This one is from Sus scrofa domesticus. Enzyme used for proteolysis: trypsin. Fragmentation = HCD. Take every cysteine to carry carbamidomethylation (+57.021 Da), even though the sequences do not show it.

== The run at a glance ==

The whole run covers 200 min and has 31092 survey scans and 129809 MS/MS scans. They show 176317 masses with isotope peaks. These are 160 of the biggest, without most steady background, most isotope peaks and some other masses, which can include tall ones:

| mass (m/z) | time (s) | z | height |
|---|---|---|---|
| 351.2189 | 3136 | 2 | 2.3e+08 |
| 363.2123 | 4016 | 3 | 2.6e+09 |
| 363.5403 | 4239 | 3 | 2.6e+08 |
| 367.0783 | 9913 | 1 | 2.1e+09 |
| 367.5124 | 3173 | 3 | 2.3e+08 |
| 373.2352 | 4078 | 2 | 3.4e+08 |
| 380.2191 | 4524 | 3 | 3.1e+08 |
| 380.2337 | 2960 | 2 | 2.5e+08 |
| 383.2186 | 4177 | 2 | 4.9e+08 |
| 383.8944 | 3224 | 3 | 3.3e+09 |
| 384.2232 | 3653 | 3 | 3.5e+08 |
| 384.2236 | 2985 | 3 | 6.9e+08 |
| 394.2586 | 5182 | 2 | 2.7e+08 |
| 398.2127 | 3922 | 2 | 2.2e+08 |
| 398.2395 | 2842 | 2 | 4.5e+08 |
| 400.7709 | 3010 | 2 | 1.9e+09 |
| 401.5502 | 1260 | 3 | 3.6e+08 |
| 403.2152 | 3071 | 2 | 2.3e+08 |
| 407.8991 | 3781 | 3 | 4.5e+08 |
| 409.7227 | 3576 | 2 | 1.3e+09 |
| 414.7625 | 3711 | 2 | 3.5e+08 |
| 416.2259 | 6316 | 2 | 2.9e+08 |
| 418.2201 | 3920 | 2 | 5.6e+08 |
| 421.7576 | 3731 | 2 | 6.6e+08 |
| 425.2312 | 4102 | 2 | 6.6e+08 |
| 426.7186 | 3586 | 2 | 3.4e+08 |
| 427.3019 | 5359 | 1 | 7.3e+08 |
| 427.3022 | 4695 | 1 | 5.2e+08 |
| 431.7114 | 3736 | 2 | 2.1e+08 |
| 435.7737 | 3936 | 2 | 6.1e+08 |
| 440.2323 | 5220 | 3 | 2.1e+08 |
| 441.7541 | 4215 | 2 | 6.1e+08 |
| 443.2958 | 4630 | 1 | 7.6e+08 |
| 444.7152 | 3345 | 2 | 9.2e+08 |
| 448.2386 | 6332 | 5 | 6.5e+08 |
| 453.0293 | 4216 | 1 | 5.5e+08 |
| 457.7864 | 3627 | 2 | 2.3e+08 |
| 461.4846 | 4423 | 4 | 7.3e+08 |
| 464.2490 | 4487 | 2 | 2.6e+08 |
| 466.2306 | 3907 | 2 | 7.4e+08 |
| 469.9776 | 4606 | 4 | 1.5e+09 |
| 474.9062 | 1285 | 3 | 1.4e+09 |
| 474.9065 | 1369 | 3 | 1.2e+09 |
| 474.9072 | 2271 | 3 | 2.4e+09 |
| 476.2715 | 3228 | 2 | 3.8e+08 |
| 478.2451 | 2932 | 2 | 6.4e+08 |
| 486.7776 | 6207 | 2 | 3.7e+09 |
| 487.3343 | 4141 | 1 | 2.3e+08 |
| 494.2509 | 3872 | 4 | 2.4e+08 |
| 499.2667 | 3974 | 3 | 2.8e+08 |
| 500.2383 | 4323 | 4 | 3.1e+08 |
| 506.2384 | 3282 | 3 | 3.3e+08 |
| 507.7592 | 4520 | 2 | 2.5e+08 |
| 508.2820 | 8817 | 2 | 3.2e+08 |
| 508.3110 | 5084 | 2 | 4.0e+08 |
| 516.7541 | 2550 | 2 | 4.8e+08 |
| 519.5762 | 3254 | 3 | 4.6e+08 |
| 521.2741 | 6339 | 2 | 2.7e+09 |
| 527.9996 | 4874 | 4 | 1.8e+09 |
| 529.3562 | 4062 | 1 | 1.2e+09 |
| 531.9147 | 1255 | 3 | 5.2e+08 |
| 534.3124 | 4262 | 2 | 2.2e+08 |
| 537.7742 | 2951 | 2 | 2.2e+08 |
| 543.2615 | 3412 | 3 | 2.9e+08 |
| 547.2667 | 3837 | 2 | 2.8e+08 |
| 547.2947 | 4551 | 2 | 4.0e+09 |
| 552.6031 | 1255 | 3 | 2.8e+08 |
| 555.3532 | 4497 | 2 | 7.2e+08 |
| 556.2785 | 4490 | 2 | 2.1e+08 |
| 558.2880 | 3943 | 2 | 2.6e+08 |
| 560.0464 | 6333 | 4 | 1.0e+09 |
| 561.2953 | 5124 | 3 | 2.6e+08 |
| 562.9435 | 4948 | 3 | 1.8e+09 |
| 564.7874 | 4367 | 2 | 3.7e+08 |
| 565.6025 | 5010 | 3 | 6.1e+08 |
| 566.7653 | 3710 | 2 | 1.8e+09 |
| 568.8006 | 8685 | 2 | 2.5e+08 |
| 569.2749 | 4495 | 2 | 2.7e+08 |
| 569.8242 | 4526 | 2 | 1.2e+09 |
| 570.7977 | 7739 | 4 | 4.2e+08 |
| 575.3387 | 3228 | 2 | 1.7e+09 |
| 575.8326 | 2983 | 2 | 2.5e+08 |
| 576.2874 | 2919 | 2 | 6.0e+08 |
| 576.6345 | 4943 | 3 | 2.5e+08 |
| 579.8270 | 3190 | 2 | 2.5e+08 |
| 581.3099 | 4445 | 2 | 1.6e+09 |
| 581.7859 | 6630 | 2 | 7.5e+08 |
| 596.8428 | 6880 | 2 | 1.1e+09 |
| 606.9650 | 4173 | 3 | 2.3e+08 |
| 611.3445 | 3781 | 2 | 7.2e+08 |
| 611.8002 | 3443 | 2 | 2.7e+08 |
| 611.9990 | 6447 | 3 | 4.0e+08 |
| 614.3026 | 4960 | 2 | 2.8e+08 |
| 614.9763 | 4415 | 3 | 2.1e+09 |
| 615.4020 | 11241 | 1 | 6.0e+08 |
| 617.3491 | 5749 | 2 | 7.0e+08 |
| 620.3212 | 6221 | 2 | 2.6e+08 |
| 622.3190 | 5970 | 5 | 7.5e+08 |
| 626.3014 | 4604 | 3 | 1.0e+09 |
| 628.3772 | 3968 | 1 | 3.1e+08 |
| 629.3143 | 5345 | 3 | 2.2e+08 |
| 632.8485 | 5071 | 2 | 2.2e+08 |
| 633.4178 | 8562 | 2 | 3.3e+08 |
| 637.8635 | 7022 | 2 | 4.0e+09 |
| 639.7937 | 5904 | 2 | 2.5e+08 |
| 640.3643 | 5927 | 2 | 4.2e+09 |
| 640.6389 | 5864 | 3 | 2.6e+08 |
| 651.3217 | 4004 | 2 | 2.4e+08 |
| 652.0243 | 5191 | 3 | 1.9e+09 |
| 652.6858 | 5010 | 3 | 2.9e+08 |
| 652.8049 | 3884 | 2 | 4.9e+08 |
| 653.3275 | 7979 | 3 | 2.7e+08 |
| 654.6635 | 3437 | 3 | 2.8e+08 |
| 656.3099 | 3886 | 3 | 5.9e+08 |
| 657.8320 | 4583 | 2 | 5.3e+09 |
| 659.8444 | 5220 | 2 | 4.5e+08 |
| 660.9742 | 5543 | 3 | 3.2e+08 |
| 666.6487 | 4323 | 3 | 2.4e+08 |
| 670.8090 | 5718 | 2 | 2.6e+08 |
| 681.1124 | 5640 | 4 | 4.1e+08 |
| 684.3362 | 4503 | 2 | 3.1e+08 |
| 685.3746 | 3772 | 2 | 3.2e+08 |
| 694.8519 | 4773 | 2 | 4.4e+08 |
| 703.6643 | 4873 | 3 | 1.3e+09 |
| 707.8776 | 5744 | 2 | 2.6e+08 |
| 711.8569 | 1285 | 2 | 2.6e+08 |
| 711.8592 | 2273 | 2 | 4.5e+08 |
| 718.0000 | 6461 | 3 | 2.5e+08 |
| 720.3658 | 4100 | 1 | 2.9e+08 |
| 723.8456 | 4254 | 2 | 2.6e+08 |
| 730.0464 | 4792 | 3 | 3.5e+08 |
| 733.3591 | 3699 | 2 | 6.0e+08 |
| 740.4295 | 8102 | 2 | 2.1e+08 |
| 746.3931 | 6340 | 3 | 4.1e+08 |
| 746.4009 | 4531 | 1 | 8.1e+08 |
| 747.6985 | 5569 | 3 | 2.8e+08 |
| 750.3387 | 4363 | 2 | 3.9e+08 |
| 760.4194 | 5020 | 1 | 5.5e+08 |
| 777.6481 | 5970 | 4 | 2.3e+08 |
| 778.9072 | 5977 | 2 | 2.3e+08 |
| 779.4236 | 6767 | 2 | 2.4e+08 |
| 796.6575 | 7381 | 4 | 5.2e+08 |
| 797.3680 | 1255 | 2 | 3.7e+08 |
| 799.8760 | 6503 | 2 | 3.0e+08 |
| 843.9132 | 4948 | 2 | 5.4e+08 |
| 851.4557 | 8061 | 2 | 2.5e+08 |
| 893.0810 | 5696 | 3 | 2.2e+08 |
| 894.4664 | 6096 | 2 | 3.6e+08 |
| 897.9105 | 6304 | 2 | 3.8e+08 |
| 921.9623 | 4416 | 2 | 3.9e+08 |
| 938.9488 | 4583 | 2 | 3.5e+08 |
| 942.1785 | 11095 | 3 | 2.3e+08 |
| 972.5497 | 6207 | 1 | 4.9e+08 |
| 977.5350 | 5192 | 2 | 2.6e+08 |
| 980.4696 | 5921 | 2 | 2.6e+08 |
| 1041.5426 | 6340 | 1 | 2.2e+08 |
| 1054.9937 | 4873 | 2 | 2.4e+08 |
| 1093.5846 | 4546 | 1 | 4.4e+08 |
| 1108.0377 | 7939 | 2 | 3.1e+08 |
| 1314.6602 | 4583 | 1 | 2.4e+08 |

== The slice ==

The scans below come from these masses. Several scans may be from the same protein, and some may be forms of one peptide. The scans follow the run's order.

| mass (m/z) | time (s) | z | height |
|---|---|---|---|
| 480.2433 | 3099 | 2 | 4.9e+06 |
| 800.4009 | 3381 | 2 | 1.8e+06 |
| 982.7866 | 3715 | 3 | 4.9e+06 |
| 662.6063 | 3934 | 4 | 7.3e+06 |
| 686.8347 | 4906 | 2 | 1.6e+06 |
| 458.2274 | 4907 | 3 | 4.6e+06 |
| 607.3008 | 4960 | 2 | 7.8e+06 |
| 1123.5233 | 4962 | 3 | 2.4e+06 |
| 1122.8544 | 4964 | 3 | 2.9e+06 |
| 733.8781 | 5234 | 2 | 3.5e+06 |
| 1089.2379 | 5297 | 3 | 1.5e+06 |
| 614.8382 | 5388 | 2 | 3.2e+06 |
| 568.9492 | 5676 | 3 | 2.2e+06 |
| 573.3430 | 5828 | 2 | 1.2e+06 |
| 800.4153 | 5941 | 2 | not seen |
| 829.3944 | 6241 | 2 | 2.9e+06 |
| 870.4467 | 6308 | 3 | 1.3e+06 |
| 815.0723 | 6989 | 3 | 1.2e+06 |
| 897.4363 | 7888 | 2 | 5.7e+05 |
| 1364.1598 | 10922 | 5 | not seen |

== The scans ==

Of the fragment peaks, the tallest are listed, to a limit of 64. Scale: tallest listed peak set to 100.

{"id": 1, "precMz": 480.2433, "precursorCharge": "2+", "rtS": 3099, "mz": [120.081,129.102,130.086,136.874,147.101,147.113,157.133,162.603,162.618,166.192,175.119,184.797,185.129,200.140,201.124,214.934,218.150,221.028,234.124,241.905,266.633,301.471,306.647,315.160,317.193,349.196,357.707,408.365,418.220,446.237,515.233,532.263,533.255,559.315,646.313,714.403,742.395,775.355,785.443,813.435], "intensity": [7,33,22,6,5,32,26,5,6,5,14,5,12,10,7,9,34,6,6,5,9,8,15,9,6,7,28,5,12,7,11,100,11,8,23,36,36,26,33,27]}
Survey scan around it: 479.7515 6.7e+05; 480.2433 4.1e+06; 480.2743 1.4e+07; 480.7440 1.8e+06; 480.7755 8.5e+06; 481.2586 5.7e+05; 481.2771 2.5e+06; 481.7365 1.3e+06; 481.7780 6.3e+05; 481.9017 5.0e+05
Call: LAEAEEAAR (prob. 99%)
Annotation:
mz,ion
175.12,y1
317.19,y3
446.24,y4
646.31,y6
775.36,y7
185.13,b2
157.13,a2

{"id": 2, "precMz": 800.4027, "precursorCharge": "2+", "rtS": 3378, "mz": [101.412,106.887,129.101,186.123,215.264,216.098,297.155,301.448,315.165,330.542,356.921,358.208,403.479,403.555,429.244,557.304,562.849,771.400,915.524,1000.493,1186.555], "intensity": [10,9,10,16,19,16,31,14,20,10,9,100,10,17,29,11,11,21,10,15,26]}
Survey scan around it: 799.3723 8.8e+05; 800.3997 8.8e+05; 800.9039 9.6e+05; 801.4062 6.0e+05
Call: VTNVDATQVDGAAPGGK (prob. 90%)
Annotation:
mz,ion
358.21,y4
429.24,y5
557.30,y7
771.40,y9
1000.49,y11
1186.56,y13
315.17,b3
129.10,y1-H2O
186.12,y2-H2O
297.16,b3-H2O
216.10,TN internal

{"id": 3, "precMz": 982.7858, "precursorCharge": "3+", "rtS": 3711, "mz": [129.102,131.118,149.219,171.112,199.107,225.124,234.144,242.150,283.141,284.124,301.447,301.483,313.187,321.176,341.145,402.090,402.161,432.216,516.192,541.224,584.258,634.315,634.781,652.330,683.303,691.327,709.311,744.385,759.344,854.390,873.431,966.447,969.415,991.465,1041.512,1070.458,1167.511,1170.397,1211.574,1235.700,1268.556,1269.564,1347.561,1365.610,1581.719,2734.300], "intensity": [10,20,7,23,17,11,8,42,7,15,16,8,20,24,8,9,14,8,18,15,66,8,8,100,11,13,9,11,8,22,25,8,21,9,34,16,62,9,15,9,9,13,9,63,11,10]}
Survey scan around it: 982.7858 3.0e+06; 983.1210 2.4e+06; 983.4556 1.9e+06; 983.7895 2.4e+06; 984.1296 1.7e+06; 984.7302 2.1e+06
Call: IQASSEKEPAPDAGAEPTPTDSDPAYSSK (prob. 99%)
Annotation:
mz,ion
234.14,y2
321.18,y3
652.33,y6
854.39,y8
969.42,y9
1070.46,y10
1167.51,y11
584.26,y11 2+
1268.56,y12
634.78,y12 2+
1365.61,y13
683.30,y13 2+
242.15,b2
313.19,b3
744.39,b7
873.43,b8
1041.51,b10
691.33,b14 2+
1581.72,b16
129.10,y1-H2O
634.32,y6-H2O
225.12,b2-NH3
171.11,PT-CO internal
199.11,PT internal
284.12,APD internal
341.15,PDAG internal
516.19,PTDSD internal
541.22,PDAGAE internal
1269.56,y12 M+1

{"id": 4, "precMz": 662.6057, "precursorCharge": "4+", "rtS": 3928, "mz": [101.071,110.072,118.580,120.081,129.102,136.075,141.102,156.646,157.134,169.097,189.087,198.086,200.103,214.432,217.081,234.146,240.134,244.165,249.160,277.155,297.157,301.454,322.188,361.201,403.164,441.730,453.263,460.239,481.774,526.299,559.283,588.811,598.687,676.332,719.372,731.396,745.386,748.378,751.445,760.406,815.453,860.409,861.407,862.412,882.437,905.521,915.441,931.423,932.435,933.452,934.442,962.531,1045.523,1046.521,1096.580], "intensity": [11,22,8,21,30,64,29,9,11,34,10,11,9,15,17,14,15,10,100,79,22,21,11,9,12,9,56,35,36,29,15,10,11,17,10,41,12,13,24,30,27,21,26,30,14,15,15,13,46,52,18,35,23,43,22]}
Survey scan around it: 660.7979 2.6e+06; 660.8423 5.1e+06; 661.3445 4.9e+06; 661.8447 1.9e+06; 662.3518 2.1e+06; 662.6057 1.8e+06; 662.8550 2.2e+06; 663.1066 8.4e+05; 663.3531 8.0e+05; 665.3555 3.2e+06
Call: APAQSPGEDARPSPPLLGPGPKPGAGPK via the M+1 peak (prob. 90%)
Annotation:
mz,ion
244.17,y2
526.30,y6
751.45,y8
905.52,y10
453.26,y10 2+
962.53,y11
481.77,y11 2+
598.69,y19 3+
1096.58,y23 2+
731.40,y23 3+
760.41,y24 3+
169.10,b2
240.13,b3
129.10,y1-H2O
141.10,a2
297.16,PAQ internal
101.07,Imm-Q

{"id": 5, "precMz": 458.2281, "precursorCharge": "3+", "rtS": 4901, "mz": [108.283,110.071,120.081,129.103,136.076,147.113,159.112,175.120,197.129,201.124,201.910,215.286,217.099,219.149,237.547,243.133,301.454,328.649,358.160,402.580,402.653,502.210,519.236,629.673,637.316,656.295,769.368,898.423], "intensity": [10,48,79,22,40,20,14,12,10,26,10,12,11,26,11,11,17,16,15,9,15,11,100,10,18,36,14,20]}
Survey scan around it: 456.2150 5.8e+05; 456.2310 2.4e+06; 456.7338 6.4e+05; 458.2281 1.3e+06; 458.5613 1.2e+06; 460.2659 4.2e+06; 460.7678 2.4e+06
Call: VFDLELHPSCR (prob. 99%)
Annotation:
mz,ion
175.12,y1
519.24,y4
656.30,y5
328.65,y5 2+
898.42,y7
502.21,y4-NH3
219.15,a2
243.13,LE internal
358.16,DLE internal
110.07,Imm-H
120.08,Imm-F

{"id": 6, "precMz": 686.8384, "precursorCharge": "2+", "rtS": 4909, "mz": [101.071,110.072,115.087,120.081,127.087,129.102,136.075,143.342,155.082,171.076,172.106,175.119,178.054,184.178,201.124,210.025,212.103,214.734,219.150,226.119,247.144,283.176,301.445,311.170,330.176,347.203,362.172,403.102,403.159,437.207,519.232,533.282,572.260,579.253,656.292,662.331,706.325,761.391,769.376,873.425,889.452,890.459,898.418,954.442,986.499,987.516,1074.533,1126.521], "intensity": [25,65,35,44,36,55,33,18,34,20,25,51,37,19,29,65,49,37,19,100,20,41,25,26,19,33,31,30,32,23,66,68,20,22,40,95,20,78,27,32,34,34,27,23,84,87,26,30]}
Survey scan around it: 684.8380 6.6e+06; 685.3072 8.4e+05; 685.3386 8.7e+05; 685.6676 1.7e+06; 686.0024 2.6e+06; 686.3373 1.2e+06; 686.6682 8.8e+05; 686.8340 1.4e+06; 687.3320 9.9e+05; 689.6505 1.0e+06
Same neutral mass as scan 5, at another charge and at about the same time. Shared peaks include scan 5's y1, y4, y5 and y7.
Call: VFDLELHPSCR (prob. 99%)
Annotation:
mz,ion
175.12,y1
519.23,y4
656.29,y5
769.38,y6
898.42,y7
1126.52,y9
247.14,b2
362.17,b3
219.15,a2
110.07,Imm-H
120.08,Imm-F
Probably co-isolated: GPGVGSGPGGSATSPQVEWTAR (3+), giving b2 155.08, b3 212.10, b4 311.17, y3 347.20, y4 533.28, y6 761.39, y7 889.45, y8 986.50

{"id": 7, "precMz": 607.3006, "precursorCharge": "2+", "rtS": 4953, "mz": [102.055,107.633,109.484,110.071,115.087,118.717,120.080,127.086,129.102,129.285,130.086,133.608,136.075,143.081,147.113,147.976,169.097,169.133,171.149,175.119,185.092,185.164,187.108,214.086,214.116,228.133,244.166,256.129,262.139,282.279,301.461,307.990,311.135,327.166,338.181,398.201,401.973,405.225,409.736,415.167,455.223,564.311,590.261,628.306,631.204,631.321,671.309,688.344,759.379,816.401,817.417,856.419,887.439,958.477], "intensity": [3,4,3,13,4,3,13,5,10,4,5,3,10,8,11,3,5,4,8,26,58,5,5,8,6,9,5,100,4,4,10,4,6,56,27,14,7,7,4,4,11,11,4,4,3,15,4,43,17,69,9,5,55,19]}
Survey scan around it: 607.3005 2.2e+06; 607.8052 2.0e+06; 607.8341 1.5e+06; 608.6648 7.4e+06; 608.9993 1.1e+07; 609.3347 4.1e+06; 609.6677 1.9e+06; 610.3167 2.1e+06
Call: (+42.01)-AAAAAGAGPEMVR (prob. 99%)
Annotation:
mz,ion
175.12,y1
405.23,y3
631.32,y5
688.34,y6
759.38,y7
816.40,y8
887.44,y9
958.48,y10
185.09,b2
256.13,b3
327.17,b4
398.20,b5
455.22,b6
228.13,a3
115.09,AA-CO internal
143.08,AA internal
214.12,AAA internal
415.17,GPEM internal
102.06,Imm-E

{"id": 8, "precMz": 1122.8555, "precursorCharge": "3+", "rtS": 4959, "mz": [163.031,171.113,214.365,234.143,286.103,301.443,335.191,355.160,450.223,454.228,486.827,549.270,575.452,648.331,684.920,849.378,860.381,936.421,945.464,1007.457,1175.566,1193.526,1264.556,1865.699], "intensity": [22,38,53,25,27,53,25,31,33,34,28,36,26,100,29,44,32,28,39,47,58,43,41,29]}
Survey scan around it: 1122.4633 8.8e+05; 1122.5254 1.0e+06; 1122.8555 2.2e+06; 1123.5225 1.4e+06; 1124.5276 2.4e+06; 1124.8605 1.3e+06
Call: VAETAPPPQEVPAETEPTEQAADASEQAADTSK via the M+1 peak (prob. 90%)
Annotation:
mz,ion
234.14,y2
335.19,y3
450.22,y4
849.38,y8
936.42,y9
1007.46,y10
1193.53,y12
1264.56,y13
860.38,y17 2+
171.11,b2
454.23,b5-H2O
648.33,b7-H2O
355.16,PQE internal

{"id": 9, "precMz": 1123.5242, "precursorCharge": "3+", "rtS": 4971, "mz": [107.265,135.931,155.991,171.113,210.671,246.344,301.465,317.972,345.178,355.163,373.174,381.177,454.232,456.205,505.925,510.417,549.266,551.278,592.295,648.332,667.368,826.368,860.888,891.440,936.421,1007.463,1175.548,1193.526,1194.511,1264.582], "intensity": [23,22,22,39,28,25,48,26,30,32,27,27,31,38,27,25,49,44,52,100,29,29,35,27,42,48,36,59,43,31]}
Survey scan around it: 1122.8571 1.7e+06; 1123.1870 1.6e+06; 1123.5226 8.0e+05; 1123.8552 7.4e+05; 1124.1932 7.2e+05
Call: VAETAPPPQEVPAETEPTEQAADASEQAADTSK via the M+3 peak (prob. 55%)
Annotation:
mz,ion
592.30,y6
936.42,y9
1007.46,y10
1193.53,y12
1264.58,y13
171.11,b2
891.44,b9
454.23,b5-H2O
551.28,b6-H2O
648.33,b7-H2O
355.16,PQE internal
373.17,AETA internal
456.21,PTEQ internal
549.27,PPPQE internal

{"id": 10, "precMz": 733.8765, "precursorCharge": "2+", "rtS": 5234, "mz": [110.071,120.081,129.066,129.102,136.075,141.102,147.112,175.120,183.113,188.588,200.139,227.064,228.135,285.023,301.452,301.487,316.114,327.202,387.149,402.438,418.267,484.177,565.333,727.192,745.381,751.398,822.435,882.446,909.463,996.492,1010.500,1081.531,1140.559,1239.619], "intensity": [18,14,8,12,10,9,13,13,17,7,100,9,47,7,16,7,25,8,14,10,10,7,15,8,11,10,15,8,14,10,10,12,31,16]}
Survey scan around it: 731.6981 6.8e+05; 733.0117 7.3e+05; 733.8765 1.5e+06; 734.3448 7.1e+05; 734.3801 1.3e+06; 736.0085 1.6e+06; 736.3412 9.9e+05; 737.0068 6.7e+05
Call: NIVGSSSAADFSAIK (prob. 99%)
Annotation:
mz,ion
147.11,y1
418.27,y4
565.33,y5
751.40,y7
822.44,y8
909.46,y9
996.49,y10
1140.56,y12
1239.62,y13
228.14,b2
327.20,b3
129.10,y1-H2O
200.14,a2
120.08,Imm-F

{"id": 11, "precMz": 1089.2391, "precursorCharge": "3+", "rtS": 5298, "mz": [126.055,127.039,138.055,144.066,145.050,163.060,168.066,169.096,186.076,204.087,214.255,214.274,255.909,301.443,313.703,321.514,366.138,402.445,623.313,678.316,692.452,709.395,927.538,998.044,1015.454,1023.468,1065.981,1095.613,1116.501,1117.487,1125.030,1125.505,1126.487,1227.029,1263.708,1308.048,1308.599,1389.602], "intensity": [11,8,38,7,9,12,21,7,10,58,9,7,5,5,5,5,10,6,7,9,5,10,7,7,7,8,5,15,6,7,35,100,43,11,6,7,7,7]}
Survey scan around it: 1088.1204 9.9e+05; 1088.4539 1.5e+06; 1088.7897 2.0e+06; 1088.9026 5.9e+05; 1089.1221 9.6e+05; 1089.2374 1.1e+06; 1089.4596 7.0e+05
Call: SAPAAATAPSVKDEAPLPDGPGPAPAPAGGQSLVAK via the M+2 peak (prob. 60%)
Annotation:
mz,ion
927.54,y10
1095.61,y12
1263.71,y14
709.40,y16 2+
623.31,b8-H2O

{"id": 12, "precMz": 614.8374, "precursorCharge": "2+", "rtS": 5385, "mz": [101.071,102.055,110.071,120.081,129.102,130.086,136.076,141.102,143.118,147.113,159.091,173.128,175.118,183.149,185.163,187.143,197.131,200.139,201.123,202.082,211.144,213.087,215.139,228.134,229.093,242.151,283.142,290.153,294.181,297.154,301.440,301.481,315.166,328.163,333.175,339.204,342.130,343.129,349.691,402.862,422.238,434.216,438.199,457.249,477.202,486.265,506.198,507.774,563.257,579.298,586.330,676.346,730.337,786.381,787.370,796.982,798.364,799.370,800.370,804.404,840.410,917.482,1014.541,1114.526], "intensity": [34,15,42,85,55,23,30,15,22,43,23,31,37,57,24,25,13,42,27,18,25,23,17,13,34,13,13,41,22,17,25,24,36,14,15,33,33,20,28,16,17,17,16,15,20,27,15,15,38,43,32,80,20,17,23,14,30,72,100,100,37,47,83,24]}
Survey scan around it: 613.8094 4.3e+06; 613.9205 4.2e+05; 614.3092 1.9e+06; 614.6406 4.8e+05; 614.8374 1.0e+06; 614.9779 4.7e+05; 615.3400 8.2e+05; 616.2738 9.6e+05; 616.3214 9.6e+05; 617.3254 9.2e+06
Call: LTPLQLEMQR (prob. 99%)
Annotation:
mz,ion
175.12,y1
434.22,y3
563.26,y4
676.35,y5
804.40,y6
917.48,y7
1014.54,y8
507.77,y8 2+
215.14,b2
787.37,y6-NH3
197.13,b2-H2O
294.18,b3-H2O
187.14,a2
339.20,PLQ internal
101.07,Imm-Q
102.06,Imm-E

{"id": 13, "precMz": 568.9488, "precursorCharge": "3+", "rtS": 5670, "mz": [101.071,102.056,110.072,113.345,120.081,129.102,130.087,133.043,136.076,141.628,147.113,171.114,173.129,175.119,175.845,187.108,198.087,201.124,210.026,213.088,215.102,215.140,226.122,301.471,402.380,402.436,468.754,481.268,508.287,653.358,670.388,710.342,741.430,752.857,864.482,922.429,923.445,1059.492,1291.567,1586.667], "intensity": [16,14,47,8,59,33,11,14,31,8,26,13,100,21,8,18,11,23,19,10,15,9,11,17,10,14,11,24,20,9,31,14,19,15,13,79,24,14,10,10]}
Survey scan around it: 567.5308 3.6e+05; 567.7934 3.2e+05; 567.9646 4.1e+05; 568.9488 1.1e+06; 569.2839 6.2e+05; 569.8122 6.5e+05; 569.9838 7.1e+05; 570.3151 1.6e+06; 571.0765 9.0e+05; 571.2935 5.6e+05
Call: SLFGIQHPDSDVSFR (prob. 90%)
Annotation:
mz,ion
175.12,y1
508.29,y4
710.34,y6
922.43,y8
1059.49,y9
752.86,y13 2+
201.12,b2
173.13,a2
171.11,GI internal
187.11,VS internal
213.09,PD internal
215.10,DV internal
101.07,Imm-Q
110.07,Imm-H
120.08,Imm-F

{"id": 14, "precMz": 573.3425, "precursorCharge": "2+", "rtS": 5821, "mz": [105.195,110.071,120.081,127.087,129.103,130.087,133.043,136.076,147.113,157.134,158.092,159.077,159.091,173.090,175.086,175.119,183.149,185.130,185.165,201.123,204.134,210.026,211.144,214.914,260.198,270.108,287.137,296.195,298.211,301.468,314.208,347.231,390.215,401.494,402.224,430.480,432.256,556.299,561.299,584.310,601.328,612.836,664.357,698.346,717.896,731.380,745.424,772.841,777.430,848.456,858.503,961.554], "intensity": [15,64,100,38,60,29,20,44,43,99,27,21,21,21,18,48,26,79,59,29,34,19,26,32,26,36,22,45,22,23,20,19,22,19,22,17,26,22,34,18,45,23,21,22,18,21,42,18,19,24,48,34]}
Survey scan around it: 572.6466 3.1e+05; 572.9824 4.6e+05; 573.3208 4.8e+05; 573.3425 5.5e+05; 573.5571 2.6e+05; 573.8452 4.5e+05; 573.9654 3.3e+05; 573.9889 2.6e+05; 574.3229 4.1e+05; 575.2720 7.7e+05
Call: AILALTSTLDK (prob. 99%)
Annotation:
mz,ion
147.11,y1
664.36,y6
777.43,y7
848.46,y8
961.55,y9
185.13,b2
298.21,b3
129.10,y1-H2O
130.09,y1-NH3
157.13,a2

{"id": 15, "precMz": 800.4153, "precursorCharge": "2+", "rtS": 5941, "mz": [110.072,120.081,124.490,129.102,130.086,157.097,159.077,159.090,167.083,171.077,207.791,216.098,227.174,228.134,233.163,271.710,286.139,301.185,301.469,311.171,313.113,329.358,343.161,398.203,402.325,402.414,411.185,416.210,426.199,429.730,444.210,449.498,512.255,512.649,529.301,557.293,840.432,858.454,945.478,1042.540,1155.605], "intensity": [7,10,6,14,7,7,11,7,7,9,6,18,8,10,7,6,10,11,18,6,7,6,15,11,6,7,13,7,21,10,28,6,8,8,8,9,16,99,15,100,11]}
Call: TGGLDLPSPPTDTSLK via the M+1 peak (prob. 90%)
Annotation:
mz,ion
858.45,y8
429.73,y8 2+
945.48,y9
1042.54,y10
1155.61,y11
159.08,b2
216.10,b3
444.21,b5
557.29,b6
129.10,y1-H2O
130.09,y1-NH3
840.43,y8-H2O
311.17,b4-H2O
426.20,b5-H2O
416.21,a5
529.30,a6
228.13,GGL internal
286.14,GLD internal
343.16,GGLD internal
411.19,PPTD internal

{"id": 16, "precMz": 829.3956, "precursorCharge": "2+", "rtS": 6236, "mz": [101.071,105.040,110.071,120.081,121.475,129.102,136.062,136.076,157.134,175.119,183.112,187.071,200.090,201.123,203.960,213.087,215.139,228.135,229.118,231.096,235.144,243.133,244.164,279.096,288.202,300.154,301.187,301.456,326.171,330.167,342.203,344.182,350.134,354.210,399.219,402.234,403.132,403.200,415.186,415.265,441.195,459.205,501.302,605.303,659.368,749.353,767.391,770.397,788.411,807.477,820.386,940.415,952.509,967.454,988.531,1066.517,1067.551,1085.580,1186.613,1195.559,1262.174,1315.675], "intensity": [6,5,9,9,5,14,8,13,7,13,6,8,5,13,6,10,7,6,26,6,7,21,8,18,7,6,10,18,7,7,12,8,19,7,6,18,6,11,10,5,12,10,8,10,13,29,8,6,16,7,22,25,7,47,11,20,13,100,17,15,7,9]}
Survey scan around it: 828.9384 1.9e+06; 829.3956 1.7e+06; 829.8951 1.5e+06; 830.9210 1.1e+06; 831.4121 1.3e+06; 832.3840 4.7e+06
Call: YDALEVFAGSGTSGQR (prob. 99%)
Annotation:
mz,ion
175.12,y1
605.30,y6
749.35,y8
820.39,y9
967.45,y10
1066.52,y11
1195.56,y12
279.10,b2
350.13,b3
300.15,DAL internal
342.20,LEV internal
101.07,Imm-Q
120.08,Imm-F
136.08,Imm-Y

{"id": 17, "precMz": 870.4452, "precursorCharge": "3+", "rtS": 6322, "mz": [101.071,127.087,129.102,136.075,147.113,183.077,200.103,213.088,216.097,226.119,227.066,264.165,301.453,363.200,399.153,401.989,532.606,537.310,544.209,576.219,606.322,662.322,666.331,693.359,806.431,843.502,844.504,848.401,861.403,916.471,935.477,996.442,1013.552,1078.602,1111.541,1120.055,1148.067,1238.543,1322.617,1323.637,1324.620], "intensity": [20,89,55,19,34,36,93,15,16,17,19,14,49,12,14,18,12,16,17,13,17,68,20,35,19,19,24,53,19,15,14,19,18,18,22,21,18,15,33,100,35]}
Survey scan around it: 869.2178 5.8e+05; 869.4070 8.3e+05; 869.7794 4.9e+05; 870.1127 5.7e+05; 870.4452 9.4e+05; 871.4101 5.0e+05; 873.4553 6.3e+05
Call: AQLGPLQQHLQDSQQEISSLQMK via the M+2 peak (prob. 85%)
Annotation:
mz,ion
147.11,y1
606.32,y5
693.36,y6
806.43,y7
935.48,y8
1148.07,y20 2+
200.10,b2
129.10,y1-H2O
183.08,b2-NH3
101.07,Imm-Q

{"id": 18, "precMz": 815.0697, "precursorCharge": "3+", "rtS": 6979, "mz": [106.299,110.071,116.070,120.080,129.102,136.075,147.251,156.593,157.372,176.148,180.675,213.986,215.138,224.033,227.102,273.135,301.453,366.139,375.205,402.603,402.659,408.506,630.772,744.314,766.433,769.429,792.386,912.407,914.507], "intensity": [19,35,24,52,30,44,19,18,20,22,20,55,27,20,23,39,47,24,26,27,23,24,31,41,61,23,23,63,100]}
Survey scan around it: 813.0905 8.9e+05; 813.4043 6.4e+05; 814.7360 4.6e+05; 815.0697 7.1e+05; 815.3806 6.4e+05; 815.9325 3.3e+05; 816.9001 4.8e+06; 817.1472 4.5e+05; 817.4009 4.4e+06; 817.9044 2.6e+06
Call: EREEEAPAYQGPGIPELLSPMK via the M+2 peak (prob. 55%)
Annotation:
mz,ion
375.21,y3
914.51,y8
744.31,b6
912.41,b8
630.77,b11 2+
129.10,y1-H2O
136.08,Imm-Y

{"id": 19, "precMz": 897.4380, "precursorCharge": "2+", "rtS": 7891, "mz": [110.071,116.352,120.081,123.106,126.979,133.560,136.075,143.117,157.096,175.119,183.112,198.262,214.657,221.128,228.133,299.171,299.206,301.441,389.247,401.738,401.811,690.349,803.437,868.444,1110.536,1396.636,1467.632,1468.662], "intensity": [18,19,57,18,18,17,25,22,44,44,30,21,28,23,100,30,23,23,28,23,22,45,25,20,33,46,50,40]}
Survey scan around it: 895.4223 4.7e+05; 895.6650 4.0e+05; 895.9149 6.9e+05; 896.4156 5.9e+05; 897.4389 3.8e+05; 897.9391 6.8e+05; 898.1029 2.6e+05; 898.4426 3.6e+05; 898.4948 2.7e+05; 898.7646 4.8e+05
Call: VGAVAGNDCFIWDITR (prob. 98%)
Annotation:
mz,ion
175.12,y1
389.25,y3
690.35,y5
803.44,y6
1110.54,y8
1396.64,y11
157.10,b2
228.13,b3
299.17,GAVA internal
120.08,Imm-F

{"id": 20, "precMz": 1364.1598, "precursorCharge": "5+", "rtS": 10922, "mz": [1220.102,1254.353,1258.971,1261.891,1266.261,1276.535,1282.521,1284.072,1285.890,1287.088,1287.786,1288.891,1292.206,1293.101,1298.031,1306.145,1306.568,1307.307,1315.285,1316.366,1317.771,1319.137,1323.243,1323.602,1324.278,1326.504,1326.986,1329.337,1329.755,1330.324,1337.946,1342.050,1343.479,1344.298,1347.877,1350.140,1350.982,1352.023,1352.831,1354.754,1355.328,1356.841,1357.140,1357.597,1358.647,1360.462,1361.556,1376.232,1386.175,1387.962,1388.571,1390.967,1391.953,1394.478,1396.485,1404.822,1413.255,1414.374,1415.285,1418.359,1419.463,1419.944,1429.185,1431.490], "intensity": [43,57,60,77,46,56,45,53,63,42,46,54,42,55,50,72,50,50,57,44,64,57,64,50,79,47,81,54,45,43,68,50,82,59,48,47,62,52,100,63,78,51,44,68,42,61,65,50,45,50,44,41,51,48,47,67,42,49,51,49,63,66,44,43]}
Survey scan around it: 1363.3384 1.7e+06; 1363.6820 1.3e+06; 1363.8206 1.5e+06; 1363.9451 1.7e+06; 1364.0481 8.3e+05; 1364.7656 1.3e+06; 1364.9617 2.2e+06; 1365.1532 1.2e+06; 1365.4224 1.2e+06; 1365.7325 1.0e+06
Call: unknown

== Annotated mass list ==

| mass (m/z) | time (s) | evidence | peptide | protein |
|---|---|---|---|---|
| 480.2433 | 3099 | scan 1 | LAEAEEAAR | Cell cycle and apoptosis regulator 2 (A0A8D0PND5) |
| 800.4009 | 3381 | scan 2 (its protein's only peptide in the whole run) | VTNVDATQVDGAAPGGK | Protein 4.1 (A0A4X1TDQ9) (rests on one peptide) |
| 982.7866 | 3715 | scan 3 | IQASSEKEPAPDAGAEPTPTDSDPAYSSK | Cell cycle and apoptosis regulator 2 (A0A8D0PND5) |
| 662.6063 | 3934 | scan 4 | APAQSPGEDARPSPPLLGPGPKPGAGPK via the M+1 peak | Procollagen C-endopeptidase enhancer 1 (A0A8D1G8D9) |
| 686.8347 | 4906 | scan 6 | VFDLELHPSCR | Procollagen C-endopeptidase enhancer 1 (A0A8D1G8D9) |
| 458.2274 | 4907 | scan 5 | VFDLELHPSCR | Procollagen C-endopeptidase enhancer 1 (A0A8D1G8D9) |
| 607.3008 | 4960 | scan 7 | (+42.01)-AAAAAGAGPEMVR | Mitogen-activated protein kinase (A0A4X1V284) |
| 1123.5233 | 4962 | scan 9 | VAETAPPPQEVPAETEPTEQAADASEQAADTSK via the M+3 peak (uncertain) | Cell cycle and apoptosis regulator 2 (A0A8D0PND5), if the peptide is right |
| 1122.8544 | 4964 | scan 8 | VAETAPPPQEVPAETEPTEQAADASEQAADTSK via the M+1 peak | Cell cycle and apoptosis regulator 2 (A0A8D0PND5) |
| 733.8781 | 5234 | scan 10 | NIVGSSSAADFSAIK | EPS15 |
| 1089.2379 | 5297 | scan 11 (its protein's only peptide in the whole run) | SAPAAATAPSVKDEAPLPDGPGPAPAPAGGQSLVAK via the M+2 peak (uncertain) | MRTFB, if the peptide is right (rests on one peptide) |
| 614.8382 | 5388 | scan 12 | LTPLQLEMQR | Cell cycle and apoptosis regulator 2 (A0A8D0PND5) |
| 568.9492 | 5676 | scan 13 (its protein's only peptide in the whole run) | SLFGIQHPDSDVSFR | CYP7B1 (rests on one peptide) |
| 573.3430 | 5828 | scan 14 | AILALTSTLDK | Endoplasmic reticulum lectin (A0A480XYA7) |
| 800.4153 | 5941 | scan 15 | TGGLDLPSPPTDTSLK via the M+1 peak | Procollagen C-endopeptidase enhancer 1 (A0A8D1G8D9) |
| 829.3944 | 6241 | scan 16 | YDALEVFAGSGTSGQR | Procollagen C-endopeptidase enhancer 1 (A0A8D1G8D9) |
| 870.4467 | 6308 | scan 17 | AQLGPLQQHLQDSQQEISSLQMK via the M+2 peak | EPS15 |
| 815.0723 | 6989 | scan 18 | EREEEAPAYQGPGIPELLSPMK via the M+2 peak (uncertain) | Endoplasmic reticulum lectin (A0A480XYA7), if the peptide is right |
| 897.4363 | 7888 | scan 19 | VGAVAGNDCFIWDITR | Nucleoporin Nup37 (A0A8D0NVI2) |
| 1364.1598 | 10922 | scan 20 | no label | - |

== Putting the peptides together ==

- Scans 1, 3, 8 and 12: 4 peptides of Cell cycle and apoptosis regulator 2 (A0A8D0PND5). These scans cover residues 354-382, 520-552, 935-943 and 963-972 of its 990 residues. Scan 9 may belong here too.
- Scans 4, 5, 6, 15 and 16: 4 peptides of Procollagen C-endopeptidase enhancer 1 (A0A8D1G8D9). These scans cover residues 183-209, 408-435 and 514-529 of its 597 residues.
- Scans 10 and 17: 2 peptides of Epidermal growth factor receptor pathway substrate 15 (EPS15, A0A8D1ZFF2). These scans cover residues 436-450 and 590-612 of its 1017 residues.